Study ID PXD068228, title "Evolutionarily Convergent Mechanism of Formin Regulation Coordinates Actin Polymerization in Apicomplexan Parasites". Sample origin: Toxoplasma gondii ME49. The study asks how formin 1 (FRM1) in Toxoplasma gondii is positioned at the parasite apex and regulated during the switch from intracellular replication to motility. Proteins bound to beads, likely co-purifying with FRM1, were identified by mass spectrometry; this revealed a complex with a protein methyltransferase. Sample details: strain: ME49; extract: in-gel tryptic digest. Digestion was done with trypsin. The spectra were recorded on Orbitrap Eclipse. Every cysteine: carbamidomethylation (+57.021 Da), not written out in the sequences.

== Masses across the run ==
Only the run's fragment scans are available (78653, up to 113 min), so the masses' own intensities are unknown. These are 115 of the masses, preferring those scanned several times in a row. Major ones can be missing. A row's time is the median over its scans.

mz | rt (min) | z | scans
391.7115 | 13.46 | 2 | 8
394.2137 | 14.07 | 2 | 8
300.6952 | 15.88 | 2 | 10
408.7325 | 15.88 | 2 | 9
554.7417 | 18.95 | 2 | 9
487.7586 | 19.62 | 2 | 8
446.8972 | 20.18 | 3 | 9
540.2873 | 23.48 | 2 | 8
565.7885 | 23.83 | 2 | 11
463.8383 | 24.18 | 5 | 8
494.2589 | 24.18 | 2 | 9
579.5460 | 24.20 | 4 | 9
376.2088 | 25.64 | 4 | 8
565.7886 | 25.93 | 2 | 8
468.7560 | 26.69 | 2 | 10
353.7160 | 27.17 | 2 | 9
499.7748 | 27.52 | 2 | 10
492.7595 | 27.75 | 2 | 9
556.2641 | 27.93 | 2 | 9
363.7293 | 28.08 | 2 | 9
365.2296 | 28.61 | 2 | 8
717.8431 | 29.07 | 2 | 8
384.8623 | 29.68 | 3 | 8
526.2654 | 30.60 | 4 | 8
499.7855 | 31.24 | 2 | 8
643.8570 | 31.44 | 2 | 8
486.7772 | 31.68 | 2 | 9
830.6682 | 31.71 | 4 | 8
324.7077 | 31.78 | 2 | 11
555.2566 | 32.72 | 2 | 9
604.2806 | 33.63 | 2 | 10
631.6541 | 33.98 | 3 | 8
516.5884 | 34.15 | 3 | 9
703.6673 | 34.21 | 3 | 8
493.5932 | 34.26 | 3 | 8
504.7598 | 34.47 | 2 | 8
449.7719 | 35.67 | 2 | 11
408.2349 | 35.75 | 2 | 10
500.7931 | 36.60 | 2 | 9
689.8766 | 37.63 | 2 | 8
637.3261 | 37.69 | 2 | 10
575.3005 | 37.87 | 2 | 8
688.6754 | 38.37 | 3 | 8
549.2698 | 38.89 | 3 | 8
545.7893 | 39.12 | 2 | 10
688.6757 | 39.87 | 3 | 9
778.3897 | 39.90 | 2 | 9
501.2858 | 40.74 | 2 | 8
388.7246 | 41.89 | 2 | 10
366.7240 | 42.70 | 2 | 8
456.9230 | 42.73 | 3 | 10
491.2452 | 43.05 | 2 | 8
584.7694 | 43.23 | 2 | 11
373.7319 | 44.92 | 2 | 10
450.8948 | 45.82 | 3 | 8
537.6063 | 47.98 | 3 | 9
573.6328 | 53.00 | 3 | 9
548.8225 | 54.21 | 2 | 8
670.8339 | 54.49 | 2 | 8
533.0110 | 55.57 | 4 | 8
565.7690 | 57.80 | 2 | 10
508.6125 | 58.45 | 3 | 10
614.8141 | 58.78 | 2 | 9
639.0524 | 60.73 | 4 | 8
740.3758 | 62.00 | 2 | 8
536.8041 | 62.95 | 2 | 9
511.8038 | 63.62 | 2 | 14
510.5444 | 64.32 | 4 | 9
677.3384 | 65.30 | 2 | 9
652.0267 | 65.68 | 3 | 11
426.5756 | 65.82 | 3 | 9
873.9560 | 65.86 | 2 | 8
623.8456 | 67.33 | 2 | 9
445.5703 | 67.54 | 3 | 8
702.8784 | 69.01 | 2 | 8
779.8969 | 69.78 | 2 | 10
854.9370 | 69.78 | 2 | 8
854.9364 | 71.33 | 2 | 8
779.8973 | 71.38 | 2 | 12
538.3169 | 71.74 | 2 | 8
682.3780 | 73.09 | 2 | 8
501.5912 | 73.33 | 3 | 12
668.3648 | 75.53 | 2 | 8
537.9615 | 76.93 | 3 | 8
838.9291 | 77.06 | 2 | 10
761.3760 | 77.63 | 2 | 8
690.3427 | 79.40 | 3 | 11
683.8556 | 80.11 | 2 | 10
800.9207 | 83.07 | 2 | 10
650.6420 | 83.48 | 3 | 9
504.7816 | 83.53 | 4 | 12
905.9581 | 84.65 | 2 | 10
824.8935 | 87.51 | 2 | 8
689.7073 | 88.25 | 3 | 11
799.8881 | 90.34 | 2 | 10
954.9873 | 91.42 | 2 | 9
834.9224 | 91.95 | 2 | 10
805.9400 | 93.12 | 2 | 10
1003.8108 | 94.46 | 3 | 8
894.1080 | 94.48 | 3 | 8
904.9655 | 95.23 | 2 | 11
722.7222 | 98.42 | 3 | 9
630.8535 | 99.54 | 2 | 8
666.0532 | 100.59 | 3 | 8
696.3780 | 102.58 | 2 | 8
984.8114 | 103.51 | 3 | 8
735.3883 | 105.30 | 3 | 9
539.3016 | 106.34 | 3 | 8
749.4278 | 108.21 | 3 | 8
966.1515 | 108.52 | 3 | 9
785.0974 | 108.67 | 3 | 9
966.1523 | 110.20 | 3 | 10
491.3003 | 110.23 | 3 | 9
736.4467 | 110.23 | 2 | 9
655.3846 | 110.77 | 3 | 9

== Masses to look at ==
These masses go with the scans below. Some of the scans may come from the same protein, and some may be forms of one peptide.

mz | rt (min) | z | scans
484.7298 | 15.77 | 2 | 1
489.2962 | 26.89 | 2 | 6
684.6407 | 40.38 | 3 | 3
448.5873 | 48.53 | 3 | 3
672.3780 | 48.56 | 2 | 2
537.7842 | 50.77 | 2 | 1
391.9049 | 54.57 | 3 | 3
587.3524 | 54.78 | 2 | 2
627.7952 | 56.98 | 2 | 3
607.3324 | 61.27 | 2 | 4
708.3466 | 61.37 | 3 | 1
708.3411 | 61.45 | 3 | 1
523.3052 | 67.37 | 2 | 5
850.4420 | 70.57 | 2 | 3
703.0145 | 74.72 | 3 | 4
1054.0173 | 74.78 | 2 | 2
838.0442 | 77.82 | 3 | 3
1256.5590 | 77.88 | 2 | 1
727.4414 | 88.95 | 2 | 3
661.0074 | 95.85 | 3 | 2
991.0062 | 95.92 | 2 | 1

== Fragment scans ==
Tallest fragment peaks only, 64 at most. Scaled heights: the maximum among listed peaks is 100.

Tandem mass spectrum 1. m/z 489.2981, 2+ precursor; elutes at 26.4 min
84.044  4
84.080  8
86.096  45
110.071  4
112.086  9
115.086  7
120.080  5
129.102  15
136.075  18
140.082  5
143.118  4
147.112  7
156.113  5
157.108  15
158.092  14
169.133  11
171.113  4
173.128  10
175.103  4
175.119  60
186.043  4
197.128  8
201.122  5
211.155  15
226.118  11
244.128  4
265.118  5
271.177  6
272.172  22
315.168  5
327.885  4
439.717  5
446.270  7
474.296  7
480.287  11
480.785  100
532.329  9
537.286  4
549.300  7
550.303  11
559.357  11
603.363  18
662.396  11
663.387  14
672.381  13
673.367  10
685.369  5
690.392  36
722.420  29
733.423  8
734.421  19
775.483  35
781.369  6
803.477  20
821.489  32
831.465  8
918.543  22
Matches:
#1 RVYLASIR | 0.99
Labelled peaks: 175.12 (y1); 446.27 (y4); 559.36 (y5); 722.42 (y6); 821.49 (y7); 532.33 (b4); 603.36 (b5); 690.39 (b6); 803.48 (b7); 157.11 (y1-18); 158.09 (y1-17); 271.18 (y2-17); 672.38 (b6-18); 673.37 (b6-17); 662.40 (a6); 775.48 (a7); 480.79 (p-17^2); 173.13 (int SI-28); 201.12 (int SI); 86.10 (Imm-L/I); 112.09 (Imm-R-17); 136.08 (Imm-Y)
Further peaks fit a co-eluting peptide: GSVALSTSVR (2+), giving 244.13 (b3); 315.17 (b4); 549.30 (y5); 733.42 (y7)

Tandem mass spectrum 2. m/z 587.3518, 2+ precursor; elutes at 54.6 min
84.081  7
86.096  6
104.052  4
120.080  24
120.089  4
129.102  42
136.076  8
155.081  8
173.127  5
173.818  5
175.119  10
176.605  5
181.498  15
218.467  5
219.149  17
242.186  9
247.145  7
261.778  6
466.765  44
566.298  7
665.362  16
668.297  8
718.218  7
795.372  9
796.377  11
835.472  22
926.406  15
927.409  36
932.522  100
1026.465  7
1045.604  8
Matches:
#1 KLPGIVEYVR | 0.99
Labelled peaks: 175.12 (y1); 566.30 (y4); 665.36 (y5); 835.47 (y7); 932.52 (y8); 466.77 (y8^2); 1045.60 (y9); 242.19 (b2); 155.08 (int PG); 84.08 (Imm-K-17); 86.10 (Imm-L/I); 136.08 (Imm-Y)

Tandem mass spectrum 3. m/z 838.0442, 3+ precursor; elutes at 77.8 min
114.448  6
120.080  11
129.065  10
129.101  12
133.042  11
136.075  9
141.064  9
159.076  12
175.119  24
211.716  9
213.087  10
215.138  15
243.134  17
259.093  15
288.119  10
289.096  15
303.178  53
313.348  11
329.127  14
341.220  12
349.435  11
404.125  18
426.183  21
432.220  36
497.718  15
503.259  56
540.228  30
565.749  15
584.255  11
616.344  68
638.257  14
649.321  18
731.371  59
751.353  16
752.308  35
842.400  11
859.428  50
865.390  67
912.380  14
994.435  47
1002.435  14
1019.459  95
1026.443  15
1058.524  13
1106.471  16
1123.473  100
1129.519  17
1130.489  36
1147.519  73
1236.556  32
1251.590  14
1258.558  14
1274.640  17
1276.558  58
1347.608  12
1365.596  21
Matches:
#1 NPPCAPDIEELEQCQDLAEQR | 0.98
Labelled peaks: 175.12 (y1); 303.18 (y2); 432.22 (y3); 503.26 (y4); 616.34 (y5); 731.37 (y6); 859.43 (y7); 1019.46 (y8); 1147.52 (y9); 1276.56 (y10); 540.23 (b5); 752.31 (b7); 865.39 (b8); 994.44 (b9); 1123.47 (b10); 1236.56 (b11); 1365.60 (b12); 842.40 (y7-17); 1002.44 (y8-17); 1129.52 (y9-18); 1130.49 (y9-17); 565.75 (y9-17^2); 1258.56 (y10-18); 213.09 (int PD); 215.14 (int IE-28); 243.13 (int IE); 259.09 (int EE); 289.10 (int QC); 329.13 (int PCA); 404.13 (int CQD); 426.18 (int PPCA); 584.26 (int PDIEE); 638.26 (int PPCAPD); 133.04 (Imm-C(cam))

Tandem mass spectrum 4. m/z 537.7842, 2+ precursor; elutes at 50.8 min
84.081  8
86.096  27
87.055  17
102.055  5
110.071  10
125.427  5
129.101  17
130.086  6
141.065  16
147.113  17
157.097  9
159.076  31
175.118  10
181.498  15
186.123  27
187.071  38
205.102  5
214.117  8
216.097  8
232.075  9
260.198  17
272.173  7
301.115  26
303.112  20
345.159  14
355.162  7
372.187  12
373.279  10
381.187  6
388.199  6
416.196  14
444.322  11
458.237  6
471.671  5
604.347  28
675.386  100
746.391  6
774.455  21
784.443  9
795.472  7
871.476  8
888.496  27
Matches:
#1 GENVACALLK | 0.99
Labelled peaks: 147.11 (y1); 260.20 (y2); 373.28 (y3); 444.32 (y4); 604.35 (y5); 675.39 (y6); 774.46 (y7); 888.50 (y8); 187.07 (b2); 301.12 (b3); 129.10 (y1-18); 130.09 (y1-17); 871.48 (y8-17); 159.08 (a2); 186.12 (int NV-28); 214.12 (int NV); 232.08 (int AC); 303.11 (int ACA); 345.16 (int CAL); 416.20 (int ACAL); 84.08 (Imm-K-17); 86.10 (Imm-L/I); 87.06 (Imm-N); 102.06 (Imm-E)

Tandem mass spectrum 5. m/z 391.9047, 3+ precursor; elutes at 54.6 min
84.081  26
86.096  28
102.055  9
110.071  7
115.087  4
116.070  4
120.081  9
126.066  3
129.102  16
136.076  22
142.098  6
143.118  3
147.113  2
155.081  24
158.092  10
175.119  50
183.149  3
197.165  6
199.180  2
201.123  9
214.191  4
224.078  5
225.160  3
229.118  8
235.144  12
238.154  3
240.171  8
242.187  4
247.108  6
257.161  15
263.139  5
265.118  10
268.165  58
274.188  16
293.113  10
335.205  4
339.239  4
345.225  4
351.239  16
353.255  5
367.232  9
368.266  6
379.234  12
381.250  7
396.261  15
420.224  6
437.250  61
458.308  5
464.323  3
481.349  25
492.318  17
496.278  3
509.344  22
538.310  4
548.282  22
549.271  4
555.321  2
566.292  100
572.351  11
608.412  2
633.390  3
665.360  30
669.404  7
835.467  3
Same neutral mass as scan 2, in a different charge state and at about the same time. Shared peaks include that scan's b2, y1, y4, y5 and y7.
Matches:
#1 KLPGIVEYVR | 0.99
Labelled peaks: 175.12 (y1); 274.19 (y2); 437.25 (y3); 566.29 (y4); 665.36 (y5); 835.47 (y7); 242.19 (b2); 339.24 (b3); 396.26 (b4); 509.34 (b5); 608.41 (b6); 158.09 (y1-17); 257.16 (y2-17); 420.22 (y3-17); 548.28 (y4-18); 549.27 (y4-17); 225.16 (b2-17); 379.23 (b4-17); 492.32 (b5-17); 214.19 (a2); 368.27 (a4); 481.35 (a5); 155.08 (int PG); 201.12 (int VE-28); 229.12 (int VE); 235.14 (int YV-28); 263.14 (int YV); 265.12 (int EY-28); 268.17 (int LPG); 293.11 (int EY); 367.23 (int PGIV); 381.25 (int LPGI); 496.28 (int PGIVE); 84.08 (Imm-K-17); 86.10 (Imm-L/I); 102.06 (Imm-E); 136.08 (Imm-Y)

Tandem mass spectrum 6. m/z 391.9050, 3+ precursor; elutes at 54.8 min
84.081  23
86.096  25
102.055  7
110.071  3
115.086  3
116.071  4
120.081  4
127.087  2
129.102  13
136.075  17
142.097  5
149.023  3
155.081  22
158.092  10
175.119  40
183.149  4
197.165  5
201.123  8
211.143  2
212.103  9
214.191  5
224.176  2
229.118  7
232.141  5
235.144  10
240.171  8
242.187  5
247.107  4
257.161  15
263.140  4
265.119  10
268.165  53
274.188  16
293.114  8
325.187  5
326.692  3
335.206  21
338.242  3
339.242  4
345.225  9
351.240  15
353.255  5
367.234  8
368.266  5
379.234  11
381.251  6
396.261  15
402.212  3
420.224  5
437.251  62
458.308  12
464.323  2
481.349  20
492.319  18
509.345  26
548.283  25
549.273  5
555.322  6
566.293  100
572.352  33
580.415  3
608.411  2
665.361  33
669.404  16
Same precursor as scan 5 and at about the same time. Recurring here: scan 5's b4, b5, b6, y1, y2, y3, y4 and y5.
Matches:
#1 KLPGIVEYVR | 0.99
Labelled peaks: 175.12 (y1); 274.19 (y2); 437.25 (y3); 566.29 (y4); 665.36 (y5); 242.19 (b2); 339.24 (b3); 396.26 (b4); 509.35 (b5); 608.41 (b6); 158.09 (y1-17); 257.16 (y2-17); 420.22 (y3-17); 548.28 (y4-18); 549.27 (y4-17); 224.18 (b2-18); 379.23 (b4-17); 492.32 (b5-17); 214.19 (a2); 368.27 (a4); 481.35 (a5); 580.42 (a6); 127.09 (int PG-28); 155.08 (int PG); 183.15 (int LP-28); 201.12 (int VE-28); 211.14 (int LP); 229.12 (int VE); 235.14 (int YV-28); 263.14 (int YV); 265.12 (int EY-28); 268.17 (int LPG); 293.11 (int EY); 367.23 (int PGIV); 381.25 (int LPGI); 84.08 (Imm-K-17); 86.10 (Imm-L/I); 102.06 (Imm-E); 136.08 (Imm-Y)

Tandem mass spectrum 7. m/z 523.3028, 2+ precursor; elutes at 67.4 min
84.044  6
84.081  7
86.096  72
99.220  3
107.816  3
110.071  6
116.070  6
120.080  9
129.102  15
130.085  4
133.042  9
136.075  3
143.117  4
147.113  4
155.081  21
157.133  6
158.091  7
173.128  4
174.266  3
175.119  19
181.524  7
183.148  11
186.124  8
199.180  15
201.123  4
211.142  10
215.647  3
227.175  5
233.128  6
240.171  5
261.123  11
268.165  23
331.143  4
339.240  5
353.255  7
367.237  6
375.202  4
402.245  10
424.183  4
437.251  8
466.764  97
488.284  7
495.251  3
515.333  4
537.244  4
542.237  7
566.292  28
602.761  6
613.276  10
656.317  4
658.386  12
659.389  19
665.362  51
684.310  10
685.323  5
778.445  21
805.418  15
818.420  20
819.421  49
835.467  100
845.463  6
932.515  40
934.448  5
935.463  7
Compared with scan 2, this peptide measures about 128.10 Da lighter. The peaks in common include that scan's y1, y4, y5, y7, y8 and y8^2.
Matches:
#1 LPGIVEYVR | 0.90
Labelled peaks: 175.12 (y1); 437.25 (y3); 566.29 (y4); 665.36 (y5); 778.45 (y6); 835.47 (y7); 932.52 (y8); 466.76 (y8^2); 211.14 (b2); 268.17 (b3); 158.09 (y1-17); 183.15 (a2); 240.17 (a3); 155.08 (int PG); 84.04 (Imm-E-18); 86.10 (Imm-L/I); 136.08 (Imm-Y)

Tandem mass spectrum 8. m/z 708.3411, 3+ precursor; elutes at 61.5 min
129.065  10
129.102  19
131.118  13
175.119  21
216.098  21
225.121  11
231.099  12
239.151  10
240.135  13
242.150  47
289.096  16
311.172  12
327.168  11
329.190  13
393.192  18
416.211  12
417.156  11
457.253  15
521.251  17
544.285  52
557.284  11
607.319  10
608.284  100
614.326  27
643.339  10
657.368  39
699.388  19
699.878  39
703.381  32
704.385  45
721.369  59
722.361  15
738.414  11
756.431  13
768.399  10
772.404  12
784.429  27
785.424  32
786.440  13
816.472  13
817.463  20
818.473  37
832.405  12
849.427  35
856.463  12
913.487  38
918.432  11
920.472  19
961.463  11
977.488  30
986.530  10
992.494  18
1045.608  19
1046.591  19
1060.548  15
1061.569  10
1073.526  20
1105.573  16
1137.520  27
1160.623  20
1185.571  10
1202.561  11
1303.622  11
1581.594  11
Matches:
#1 IQSGSLGLTECGAQLSQAM(+15.99)R | 0.90
Labelled peaks: 175.12 (y1); 393.19 (y3); 521.25 (y4); 608.28 (y5); 721.37 (y6); 849.43 (y7); 920.47 (y8); 977.49 (y9); 1137.52 (y10); 242.15 (b2); 643.34 (b7); 756.43 (b8); 986.53 (b10); 457.25 (y4-64); 544.29 (y5-64); 657.37 (y6-64); 785.42 (y7-64); 832.41 (y7-17); 416.21 (y7-18^2); 856.46 (y8-64); 913.49 (y9-64); 1073.53 (y10-64); 1202.56 (y11-64); 225.12 (b2-17); 311.17 (b3-18); 738.41 (b8-18); 1185.57 (b12-18); 289.10 (int CGA); 417.16 (int CGAQ)

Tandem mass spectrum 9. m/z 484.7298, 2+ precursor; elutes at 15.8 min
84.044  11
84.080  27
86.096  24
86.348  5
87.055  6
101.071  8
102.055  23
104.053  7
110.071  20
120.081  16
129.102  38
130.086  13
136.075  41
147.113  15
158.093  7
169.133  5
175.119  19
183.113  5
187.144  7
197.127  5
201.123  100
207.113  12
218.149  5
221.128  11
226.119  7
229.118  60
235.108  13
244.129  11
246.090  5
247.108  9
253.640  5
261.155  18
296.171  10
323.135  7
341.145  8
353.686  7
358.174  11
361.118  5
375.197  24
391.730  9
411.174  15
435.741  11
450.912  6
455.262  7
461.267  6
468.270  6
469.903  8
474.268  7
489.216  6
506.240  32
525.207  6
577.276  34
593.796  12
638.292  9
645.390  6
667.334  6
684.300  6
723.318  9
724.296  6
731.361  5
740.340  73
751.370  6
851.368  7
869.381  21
Matches:
#1 VEYAMNNK | 0.99
Labelled peaks: 147.11 (y1); 261.16 (y2); 375.20 (y3); 506.24 (y4); 577.28 (y5); 740.34 (y6); 869.38 (y7); 229.12 (b2); 129.10 (y1-18); 130.09 (y1-17); 244.13 (y2-17); 358.17 (y3-17); 489.22 (y4-17); 723.32 (y6-17); 851.37 (y7-18); 201.12 (a2); 207.11 (int YA-28); 235.11 (int YA); 246.09 (int MN); 84.04 (Imm-E-18); 84.08 (Imm-K-17); 87.06 (Imm-N); 102.06 (Imm-E); 104.05 (Imm-M); 136.08 (Imm-Y)

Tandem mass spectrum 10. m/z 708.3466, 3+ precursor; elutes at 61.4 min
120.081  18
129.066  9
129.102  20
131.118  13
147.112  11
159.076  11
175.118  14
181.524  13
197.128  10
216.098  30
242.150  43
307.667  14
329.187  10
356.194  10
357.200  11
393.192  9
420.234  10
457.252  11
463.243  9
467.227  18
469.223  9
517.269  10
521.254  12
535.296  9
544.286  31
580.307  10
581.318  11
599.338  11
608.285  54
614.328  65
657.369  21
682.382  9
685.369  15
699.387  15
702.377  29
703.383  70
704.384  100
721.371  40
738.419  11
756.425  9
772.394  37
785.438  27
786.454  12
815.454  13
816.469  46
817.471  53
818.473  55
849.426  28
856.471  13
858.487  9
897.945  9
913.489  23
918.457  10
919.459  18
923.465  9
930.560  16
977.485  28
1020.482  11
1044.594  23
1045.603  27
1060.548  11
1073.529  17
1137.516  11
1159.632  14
The same precursor as scan 8 and at about the same time. Recurring here: scan 8's y1, y3, y4, y5, y6, y7, y9 and y10.
Matches:
#1 IQSGSLGLTECGAQLSQAM(+15.99)R | 0.99
Labelled peaks: 175.12 (y1); 393.19 (y3); 521.25 (y4); 608.29 (y5); 721.37 (y6); 849.43 (y7); 977.49 (y9); 1137.52 (y10); 242.15 (b2); 329.19 (b3); 756.43 (b8); 457.25 (y4-64); 544.29 (y5-64); 657.37 (y6-64); 913.49 (y9-64); 738.42 (b8-18)

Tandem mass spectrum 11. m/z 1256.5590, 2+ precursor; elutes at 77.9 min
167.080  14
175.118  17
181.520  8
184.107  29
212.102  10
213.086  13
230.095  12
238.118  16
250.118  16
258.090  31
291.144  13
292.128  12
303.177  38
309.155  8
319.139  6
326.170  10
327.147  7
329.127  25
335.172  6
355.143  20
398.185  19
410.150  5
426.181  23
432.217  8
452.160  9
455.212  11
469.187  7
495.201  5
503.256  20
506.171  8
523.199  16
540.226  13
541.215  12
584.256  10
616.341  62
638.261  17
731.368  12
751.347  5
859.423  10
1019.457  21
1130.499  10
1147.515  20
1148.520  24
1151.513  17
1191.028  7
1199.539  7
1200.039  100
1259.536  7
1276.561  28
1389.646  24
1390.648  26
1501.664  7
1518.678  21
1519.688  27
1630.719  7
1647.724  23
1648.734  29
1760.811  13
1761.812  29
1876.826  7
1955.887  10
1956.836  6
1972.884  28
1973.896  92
Same neutral mass as scan 3, at another charge and at about the same time. The peaks in common include that scan's y3, y4, y5, y6, y7, y8, y9 and y10.
Matches:
#1 NPPCAPDIEELEQCQDLAEQR | 0.99
Labelled peaks: 175.12 (y1); 303.18 (y2); 432.22 (y3); 503.26 (y4); 616.34 (y5); 731.37 (y6); 859.42 (y7); 1019.46 (y8); 1147.52 (y9); 1276.56 (y10); 1389.65 (y11); 1518.68 (y12); 1647.72 (y13); 1760.81 (y14); 1972.88 (y16); 1199.54 (y20^2); 212.10 (b2); 309.16 (b3); 469.19 (b4); 540.23 (b5); 1130.50 (y9-17); 1259.54 (y10-17); 1501.66 (y12-17); 1630.72 (y13-17); 1955.89 (y16-17); 1191.03 (y20-17^2); 291.14 (b3-18); 292.13 (b3-17); 452.16 (b4-17); 523.20 (b5-17); 184.11 (a2); 213.09 (int PD); 230.10 (int PC-28); 258.09 (int PC); 326.17 (int PDI); 329.13 (int PCA); 355.14 (int PPC); 426.18 (int PPCA); 455.21 (int PDIE); 584.26 (int PDIEE); 638.26 (int PPCAPD); 1148.52 (y9 isotope); 1390.65 (y11 isotope); 1519.69 (y12 isotope); 1648.73 (y13 isotope)

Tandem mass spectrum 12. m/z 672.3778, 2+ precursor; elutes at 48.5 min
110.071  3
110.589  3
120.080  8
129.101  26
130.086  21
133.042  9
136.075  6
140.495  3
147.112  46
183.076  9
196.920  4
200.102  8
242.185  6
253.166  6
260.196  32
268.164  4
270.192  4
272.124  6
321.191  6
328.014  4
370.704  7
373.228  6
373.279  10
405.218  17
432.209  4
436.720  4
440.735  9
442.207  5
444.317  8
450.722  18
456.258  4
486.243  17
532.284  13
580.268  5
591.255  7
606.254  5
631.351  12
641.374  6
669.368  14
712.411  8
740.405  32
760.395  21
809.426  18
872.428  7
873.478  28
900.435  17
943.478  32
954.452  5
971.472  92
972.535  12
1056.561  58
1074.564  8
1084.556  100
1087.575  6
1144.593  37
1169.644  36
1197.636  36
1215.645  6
Relative to scan 4, the neutral mass is about 269.19 Da heavier. Recurring here: that scan's y1, y2, y3 and y4. Moved by the same mass: that scan's b2 to 456.26 (b4 here).
Matches:
#1 LRGENVACALLK | 0.99
Labelled peaks: 147.11 (y1); 260.20 (y2); 373.28 (y3); 444.32 (y4); 1074.56 (y10); 270.19 (b2); 456.26 (b4); 669.37 (b6); 740.41 (b7); 370.70 (b7^2); 900.44 (b8); 450.72 (b8^2); 971.47 (b9); 486.24 (b9^2); 1084.56 (b10); 1197.64 (b11); 129.10 (y1-18); 130.09 (y1-17); 242.19 (y2-18); 1056.56 (y10-18); 253.17 (b2-17); 442.21 (b8-17^2); 954.45 (b9-17); 641.37 (a6); 712.41 (a7); 943.48 (a9); 1169.64 (a11); 133.04 (Imm-C(cam))
Further peaks fit a co-eluting peptide: AQGDVLEVAAGTGR (2+), giving 200.10 (b2); 532.28 (y6); 631.35 (y7); 760.40 (y8); 873.48 (y9); 1087.58 (y11); 1144.59 (y12)

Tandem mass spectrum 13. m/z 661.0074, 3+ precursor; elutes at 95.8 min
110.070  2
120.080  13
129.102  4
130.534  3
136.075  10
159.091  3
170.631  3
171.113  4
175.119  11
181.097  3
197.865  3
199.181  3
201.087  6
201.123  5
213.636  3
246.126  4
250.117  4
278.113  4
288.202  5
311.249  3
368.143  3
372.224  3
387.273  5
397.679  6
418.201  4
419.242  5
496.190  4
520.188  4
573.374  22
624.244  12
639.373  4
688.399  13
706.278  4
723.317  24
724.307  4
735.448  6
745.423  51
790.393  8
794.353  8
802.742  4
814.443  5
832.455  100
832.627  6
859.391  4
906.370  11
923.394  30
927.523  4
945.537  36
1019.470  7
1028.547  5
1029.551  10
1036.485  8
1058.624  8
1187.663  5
Matches:
#1 NYM(+15.99)AQVAEILSGDSVVLR | 0.99
Labelled peaks: 175.12 (y1); 288.20 (y2); 387.27 (y3); 573.37 (y5); 688.40 (y6); 745.42 (y7); 832.46 (y8); 945.54 (y9); 1058.62 (y10); 1187.66 (y11); 278.11 (b2); 496.19 (b4); 624.24 (b5); 723.32 (b6); 794.35 (b7); 923.39 (b8); 1036.49 (b9); 814.44 (y8-18); 927.52 (y9-18); 859.39 (b8-64); 906.37 (b8-17); 250.12 (a2); 171.11 (int VA); 201.09 (int AE); 201.12 (int LS); 136.08 (Imm-Y)

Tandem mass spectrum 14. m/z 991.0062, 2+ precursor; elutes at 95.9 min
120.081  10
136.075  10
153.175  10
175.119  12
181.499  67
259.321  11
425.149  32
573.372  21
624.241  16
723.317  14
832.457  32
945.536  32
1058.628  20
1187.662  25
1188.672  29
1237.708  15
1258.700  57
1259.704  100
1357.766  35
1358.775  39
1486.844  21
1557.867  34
Same neutral mass as scan 13, at another charge and at about the same time. The peaks in common include that scan's b5, b6, y1, y5, y8, y9, y10 and y11.
Matches:
#1 NYM(+15.99)AQVAEILSGDSVVLR | 0.99
Labelled peaks: 175.12 (y1); 573.37 (y5); 832.46 (y8); 945.54 (y9); 1058.63 (y10); 1187.66 (y11); 1258.70 (y12); 1357.77 (y13); 425.15 (b3); 624.24 (b5); 723.32 (b6); 136.08 (Imm-Y); 1188.67 (y11 isotope); 1358.78 (y13 isotope)

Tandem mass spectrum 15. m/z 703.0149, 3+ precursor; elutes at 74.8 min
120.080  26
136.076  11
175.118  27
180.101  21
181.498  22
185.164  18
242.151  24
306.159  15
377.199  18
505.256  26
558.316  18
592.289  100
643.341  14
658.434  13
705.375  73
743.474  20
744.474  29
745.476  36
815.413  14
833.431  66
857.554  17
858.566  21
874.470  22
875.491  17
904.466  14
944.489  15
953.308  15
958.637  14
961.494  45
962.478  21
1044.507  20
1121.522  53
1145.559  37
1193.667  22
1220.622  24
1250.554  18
Compared with scan 8, the neutral mass is about 15.98 Da lighter. The peaks in common include that scan's b2, b7 and y1. Moved by the same mass: scan 8's y6 to 705.38, y7 to 833.43, y9 to 961.49, y10 to 1121.52.
Matches:
#1 IQSGSLGLTECGAQLSQAMR | 0.99
Labelled peaks: 175.12 (y1); 306.16 (y2); 377.20 (y3); 505.26 (y4); 592.29 (y5); 705.38 (y6); 833.43 (y7); 904.47 (y8); 961.49 (y9); 1121.52 (y10); 1250.55 (y11); 242.15 (b2); 643.34 (b7); 815.41 (y7-18)

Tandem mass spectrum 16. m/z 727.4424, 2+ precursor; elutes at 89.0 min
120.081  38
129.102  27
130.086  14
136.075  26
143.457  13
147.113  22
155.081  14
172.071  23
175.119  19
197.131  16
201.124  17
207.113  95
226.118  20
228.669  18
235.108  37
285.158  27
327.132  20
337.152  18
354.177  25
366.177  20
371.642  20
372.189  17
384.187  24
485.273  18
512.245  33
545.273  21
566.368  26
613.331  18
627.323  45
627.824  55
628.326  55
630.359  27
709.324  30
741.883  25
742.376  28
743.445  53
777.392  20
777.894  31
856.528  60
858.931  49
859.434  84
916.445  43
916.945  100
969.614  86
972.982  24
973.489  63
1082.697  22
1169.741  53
Matches:
#1 GNISILLLQNGLAK | 0.99
Labelled peaks: 147.11 (y1); 630.36 (y6); 743.45 (y7); 856.53 (y8); 969.61 (y9); 1082.70 (y10); 172.07 (b2); 285.16 (b3); 372.19 (b4); 485.27 (b5); 129.10 (y1-18); 130.09 (y1-17); 201.12 (y2-17); 613.33 (y6-17); 354.18 (b4-18)

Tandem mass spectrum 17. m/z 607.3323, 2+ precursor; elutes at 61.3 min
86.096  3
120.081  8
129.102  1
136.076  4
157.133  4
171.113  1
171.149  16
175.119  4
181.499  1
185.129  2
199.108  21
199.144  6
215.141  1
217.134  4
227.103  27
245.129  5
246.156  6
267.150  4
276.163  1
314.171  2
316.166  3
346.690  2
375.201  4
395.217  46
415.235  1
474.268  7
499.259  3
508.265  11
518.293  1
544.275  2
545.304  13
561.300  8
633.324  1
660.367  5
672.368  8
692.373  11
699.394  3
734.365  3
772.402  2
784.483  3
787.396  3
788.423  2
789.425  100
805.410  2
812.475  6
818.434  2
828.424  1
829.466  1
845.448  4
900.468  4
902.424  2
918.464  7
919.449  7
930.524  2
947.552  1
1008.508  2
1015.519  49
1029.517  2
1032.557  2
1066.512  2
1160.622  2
Matches:
#1 VVPEPFAVEAR | 0.99
Labelled peaks: 175.12 (y1); 246.16 (y2); 375.20 (y3); 474.27 (y4); 545.30 (y5); 692.37 (y6); 346.69 (y6^2); 789.43 (y7); 395.22 (y7^2); 918.46 (y8); 1015.52 (y9); 508.27 (y9^2); 199.14 (b2); 772.40 (y7-17); 499.26 (y9-18^2); 171.15 (a2); 171.11 (int AV); 199.11 (int PE-28); 217.13 (int PF-28); 227.10 (int PE); 245.13 (int PF); 316.17 (int PFA); 415.24 (int PFAV); 544.28 (int PFAVE); 120.08 (Imm-F)

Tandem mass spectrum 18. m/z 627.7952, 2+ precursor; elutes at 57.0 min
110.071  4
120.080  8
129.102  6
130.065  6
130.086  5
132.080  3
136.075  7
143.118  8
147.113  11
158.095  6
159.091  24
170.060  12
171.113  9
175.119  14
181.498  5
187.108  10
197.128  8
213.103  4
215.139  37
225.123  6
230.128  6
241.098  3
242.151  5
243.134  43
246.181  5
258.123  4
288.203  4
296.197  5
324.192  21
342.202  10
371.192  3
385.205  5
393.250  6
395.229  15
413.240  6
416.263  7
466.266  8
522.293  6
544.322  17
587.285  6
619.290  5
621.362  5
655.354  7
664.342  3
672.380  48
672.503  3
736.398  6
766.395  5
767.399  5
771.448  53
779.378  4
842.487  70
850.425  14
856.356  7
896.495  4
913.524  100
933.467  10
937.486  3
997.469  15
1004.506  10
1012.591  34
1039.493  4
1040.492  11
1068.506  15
Matches:
#1 WAM(+15.99)NDVEFVK | 0.99
Labelled peaks: 147.11 (y1); 246.18 (y2); 393.25 (y3); 522.29 (y4); 621.36 (y5); 736.40 (y6); 850.43 (y7); 997.47 (y8); 1068.51 (y9); 258.12 (b2); 129.10 (y1-18); 130.09 (y1-17); 933.47 (y8-64); 1004.51 (y9-64); 230.13 (a2); 619.29 (p-17^2); 120.08 (Imm-F); 159.09 (Imm-W)
Further peaks fit a co-eluting peptide: ELVAAVQQQLR (2+), giving 175.12 (y1); 243.13 (b2); 288.20 (y2); 342.20 (b3); 413.24 (b4); 416.26 (y3); 544.32 (y4); 672.38 (y5); 771.45 (y6); 842.49 (y7); 913.52 (y8); 1012.59 (y9)

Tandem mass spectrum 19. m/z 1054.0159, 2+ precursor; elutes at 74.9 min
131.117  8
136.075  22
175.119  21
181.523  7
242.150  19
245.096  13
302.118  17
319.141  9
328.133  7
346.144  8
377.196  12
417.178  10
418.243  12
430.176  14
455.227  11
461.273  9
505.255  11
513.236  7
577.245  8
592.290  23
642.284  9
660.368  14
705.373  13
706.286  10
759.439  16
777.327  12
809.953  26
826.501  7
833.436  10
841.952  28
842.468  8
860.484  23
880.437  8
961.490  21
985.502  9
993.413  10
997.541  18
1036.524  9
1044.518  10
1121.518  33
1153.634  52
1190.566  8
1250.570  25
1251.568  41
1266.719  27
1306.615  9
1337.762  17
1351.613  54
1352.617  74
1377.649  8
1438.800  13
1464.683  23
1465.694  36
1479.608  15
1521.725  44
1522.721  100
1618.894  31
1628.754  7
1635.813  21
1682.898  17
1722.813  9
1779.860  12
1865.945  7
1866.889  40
Same neutral mass as scan 15, at another charge and at about the same time. Recurring here: that scan's y3, y4, y5, y6, y7, y9, y10 and y11.
Matches:
#1 IQSGSLGLTECGAQLSQAMR | 0.99
Labelled peaks: 175.12 (y1); 377.20 (y3); 505.26 (y4); 592.29 (y5); 705.37 (y6); 833.44 (y7); 961.49 (y9); 1121.52 (y10); 1250.57 (y11); 1351.61 (y12); 1464.68 (y13); 1521.73 (y14); 242.15 (b2); 455.23 (b5-18); 1352.62 (y12 isotope); 1465.69 (y13 isotope)

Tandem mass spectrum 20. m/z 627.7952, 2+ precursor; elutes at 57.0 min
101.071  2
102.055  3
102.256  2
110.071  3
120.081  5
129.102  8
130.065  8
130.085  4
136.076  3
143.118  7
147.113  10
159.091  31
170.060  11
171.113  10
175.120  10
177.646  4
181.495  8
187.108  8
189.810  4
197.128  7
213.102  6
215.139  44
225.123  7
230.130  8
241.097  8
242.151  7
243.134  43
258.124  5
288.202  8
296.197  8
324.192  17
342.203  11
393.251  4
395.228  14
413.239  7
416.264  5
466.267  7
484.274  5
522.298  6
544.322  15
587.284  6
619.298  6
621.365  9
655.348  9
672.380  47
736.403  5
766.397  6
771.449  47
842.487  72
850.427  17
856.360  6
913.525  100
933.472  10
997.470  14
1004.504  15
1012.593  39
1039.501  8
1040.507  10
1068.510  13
Same precursor as scan 18 and at about the same time. The peaks in common include scan 18's b2, y1, y3, y4, y5, y7, y8 and y9.
Matches:
#1 WAM(+15.99)NDVEFVK | 0.99
Labelled peaks: 147.11 (y1); 393.25 (y3); 522.30 (y4); 621.37 (y5); 850.43 (y7); 997.47 (y8); 1068.51 (y9); 258.12 (b2); 129.10 (y1-18); 130.09 (y1-17); 933.47 (y8-64); 1004.50 (y9-64); 230.13 (a2); 102.06 (Imm-E); 120.08 (Imm-F); 159.09 (Imm-W)
Further peaks fit a co-eluting peptide: ELVAAVQQQLR (2+), giving 175.12 (y1); 243.13 (b2); 288.20 (y2); 342.20 (b3); 413.24 (b4); 416.26 (y3); 544.32 (y4); 672.38 (y5); 771.45 (y6); 842.49 (y7); 913.53 (y8); 1012.59 (y9)

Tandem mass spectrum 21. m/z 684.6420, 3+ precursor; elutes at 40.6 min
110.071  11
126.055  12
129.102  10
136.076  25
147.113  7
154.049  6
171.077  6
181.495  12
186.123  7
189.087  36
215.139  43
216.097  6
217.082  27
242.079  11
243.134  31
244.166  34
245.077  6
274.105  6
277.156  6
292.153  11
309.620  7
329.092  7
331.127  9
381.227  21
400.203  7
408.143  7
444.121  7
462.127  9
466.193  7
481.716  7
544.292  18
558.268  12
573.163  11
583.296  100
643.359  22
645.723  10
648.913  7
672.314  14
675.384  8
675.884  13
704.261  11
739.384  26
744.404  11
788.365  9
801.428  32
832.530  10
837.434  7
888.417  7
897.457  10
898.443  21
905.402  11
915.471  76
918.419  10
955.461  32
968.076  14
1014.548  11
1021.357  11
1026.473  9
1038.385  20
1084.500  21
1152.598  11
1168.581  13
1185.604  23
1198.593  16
Matches:
#1 IEGCDEYGNVNGTVYHPK | 0.99
Labelled peaks: 147.11 (y1); 244.17 (y2); 381.23 (y3); 544.29 (y4); 643.36 (y5); 744.40 (y6); 801.43 (y7); 915.47 (y8); 1014.55 (y9); 1185.60 (y11); 905.40 (y16^2); 243.13 (b2); 704.26 (b6); 1038.39 (b9); 129.10 (y1-18); 897.46 (y8-18); 898.44 (y8-17); 1168.58 (y11-17); 788.37 (y14-17^2); 1021.36 (b9-17); 215.14 (a2); 245.08 (int DE); 408.14 (int DEY); 462.13 (int EGCD); 110.07 (Imm-H); 136.08 (Imm-Y)
Further peaks fit a co-eluting peptide: SEDGSAGSYLETDGVPSHSR (3+), giving 217.08 (b2); 583.30 (y5); 739.38 (y7); 955.46 (y9); 1084.50 (y10)

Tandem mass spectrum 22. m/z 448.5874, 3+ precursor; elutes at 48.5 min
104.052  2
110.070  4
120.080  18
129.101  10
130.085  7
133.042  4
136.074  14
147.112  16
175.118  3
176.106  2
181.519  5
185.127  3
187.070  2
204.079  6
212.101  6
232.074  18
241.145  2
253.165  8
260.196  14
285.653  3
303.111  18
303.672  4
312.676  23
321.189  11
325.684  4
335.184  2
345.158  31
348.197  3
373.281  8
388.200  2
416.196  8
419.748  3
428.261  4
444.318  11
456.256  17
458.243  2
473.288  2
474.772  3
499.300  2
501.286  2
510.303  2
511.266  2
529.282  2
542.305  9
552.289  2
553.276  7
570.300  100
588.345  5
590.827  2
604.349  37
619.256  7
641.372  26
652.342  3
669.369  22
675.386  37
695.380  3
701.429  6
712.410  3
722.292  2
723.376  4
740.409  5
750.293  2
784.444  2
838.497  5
The same neutral mass as scan 12, in a different charge state and at about the same time. Recurring here: scan 12's b4, b6, b7, y1, y2, y3 and y4.
Matches:
#1 LRGENVACALLK | 0.99
Labelled peaks: 147.11 (y1); 260.20 (y2); 373.28 (y3); 444.32 (y4); 604.35 (y5); 675.39 (y6); 456.26 (b4); 570.30 (b5); 285.65 (b5^2); 669.37 (b6); 335.18 (b6^2); 740.41 (b7); 129.10 (y1-18); 130.09 (y1-17); 253.17 (b2-17); 552.29 (b5-18); 553.28 (b5-17); 652.34 (b6-17); 723.38 (b7-17); 428.26 (a4); 542.31 (a5); 641.37 (a6); 712.41 (a7); 185.13 (int AL); 187.07 (int GE); 204.08 (int AC-28); 232.07 (int AC); 303.11 (int ACA); 345.16 (int CAL); 416.20 (int ACAL); 458.24 (int CALL); 133.04 (Imm-C(cam))

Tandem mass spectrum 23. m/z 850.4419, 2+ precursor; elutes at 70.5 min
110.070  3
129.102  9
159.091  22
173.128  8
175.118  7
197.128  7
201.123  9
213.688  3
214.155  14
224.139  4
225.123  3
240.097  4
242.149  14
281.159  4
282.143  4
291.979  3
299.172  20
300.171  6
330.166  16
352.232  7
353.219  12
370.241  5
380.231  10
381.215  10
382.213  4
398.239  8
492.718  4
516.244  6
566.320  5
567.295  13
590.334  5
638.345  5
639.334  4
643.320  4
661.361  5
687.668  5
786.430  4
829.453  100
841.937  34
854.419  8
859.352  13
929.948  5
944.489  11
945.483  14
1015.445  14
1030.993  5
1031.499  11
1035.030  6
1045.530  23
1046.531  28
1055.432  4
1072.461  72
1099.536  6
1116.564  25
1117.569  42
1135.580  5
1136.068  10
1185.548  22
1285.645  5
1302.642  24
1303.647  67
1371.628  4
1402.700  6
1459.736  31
Matches:
#1 QLGVWATDPAAGSGTIR | 0.99
Labelled peaks: 175.12 (y1); 590.33 (y6); 661.36 (y7); 829.45 (y9); 944.49 (y10); 1045.53 (y11); 1116.56 (y12); 1302.64 (y13); 242.15 (b2); 299.17 (b3); 398.24 (b4); 1099.54 (y12-17); 643.32 (y13-17^2); 224.14 (b2-18); 225.12 (b2-17); 281.16 (b3-18); 282.14 (b3-17); 380.23 (b4-18); 381.22 (b4-17); 567.30 (b5-17); 214.16 (a2); 841.94 (p-17^2); 159.09 (Imm-W); 1046.53 (y11 isotope)

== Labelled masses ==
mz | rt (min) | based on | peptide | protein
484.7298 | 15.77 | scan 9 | VEYAMNNK | SND1
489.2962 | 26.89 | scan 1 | RVYLASIR | SND1
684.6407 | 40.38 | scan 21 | IEGCDEYGNVNGTVYHPK | SND1
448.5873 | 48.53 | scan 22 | LRGENVACALLK | SND1
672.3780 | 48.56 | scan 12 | LRGENVACALLK | SND1
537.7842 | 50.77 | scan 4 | GENVACALLK | SND1
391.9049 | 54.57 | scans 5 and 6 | KLPGIVEYVR | SND1
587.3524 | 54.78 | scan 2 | KLPGIVEYVR | SND1
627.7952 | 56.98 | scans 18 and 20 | WAM(+15.99)NDVEFVK | SND1
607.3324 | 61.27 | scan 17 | VVPEPFAVEAR | SND1
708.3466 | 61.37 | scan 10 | IQSGSLGLTECGAQLSQAM(+15.99)R | SND1
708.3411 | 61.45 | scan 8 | IQSGSLGLTECGAQLSQAM(+15.99)R | SND1
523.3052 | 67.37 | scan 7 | LPGIVEYVR | SND1
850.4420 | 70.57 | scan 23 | QLGVWATDPAAGSGTIR | SND1
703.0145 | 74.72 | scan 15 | IQSGSLGLTECGAQLSQAMR | SND1
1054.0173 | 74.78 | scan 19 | IQSGSLGLTECGAQLSQAMR | SND1
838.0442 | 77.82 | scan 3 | NPPCAPDIEELEQCQDLAEQR | SND1
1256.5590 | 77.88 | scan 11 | NPPCAPDIEELEQCQDLAEQR | SND1
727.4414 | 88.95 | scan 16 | GNISILLLQNGLAK | SND1
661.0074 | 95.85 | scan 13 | NYM(+15.99)AQVAEILSGDSVVLR | SND1
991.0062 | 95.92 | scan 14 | NYM(+15.99)AQVAEILSGDSVVLR | SND1

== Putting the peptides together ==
- Scans 1, 2, 3, 4, 5, 6, 7, 8, 9, 10, 11, 12, 13, 14, 15, 16, 17, 18, 19, 20, 21, 22 and 23: 14 peptides of Nuclease and tudor domain-containing protein (SND1, A0A125YS68). These scans cover residues 78-85, 92-103, 114-151, 155-164, 174-183, 232-242, 258-309, 333-350 and 358-365 of its 941 residues.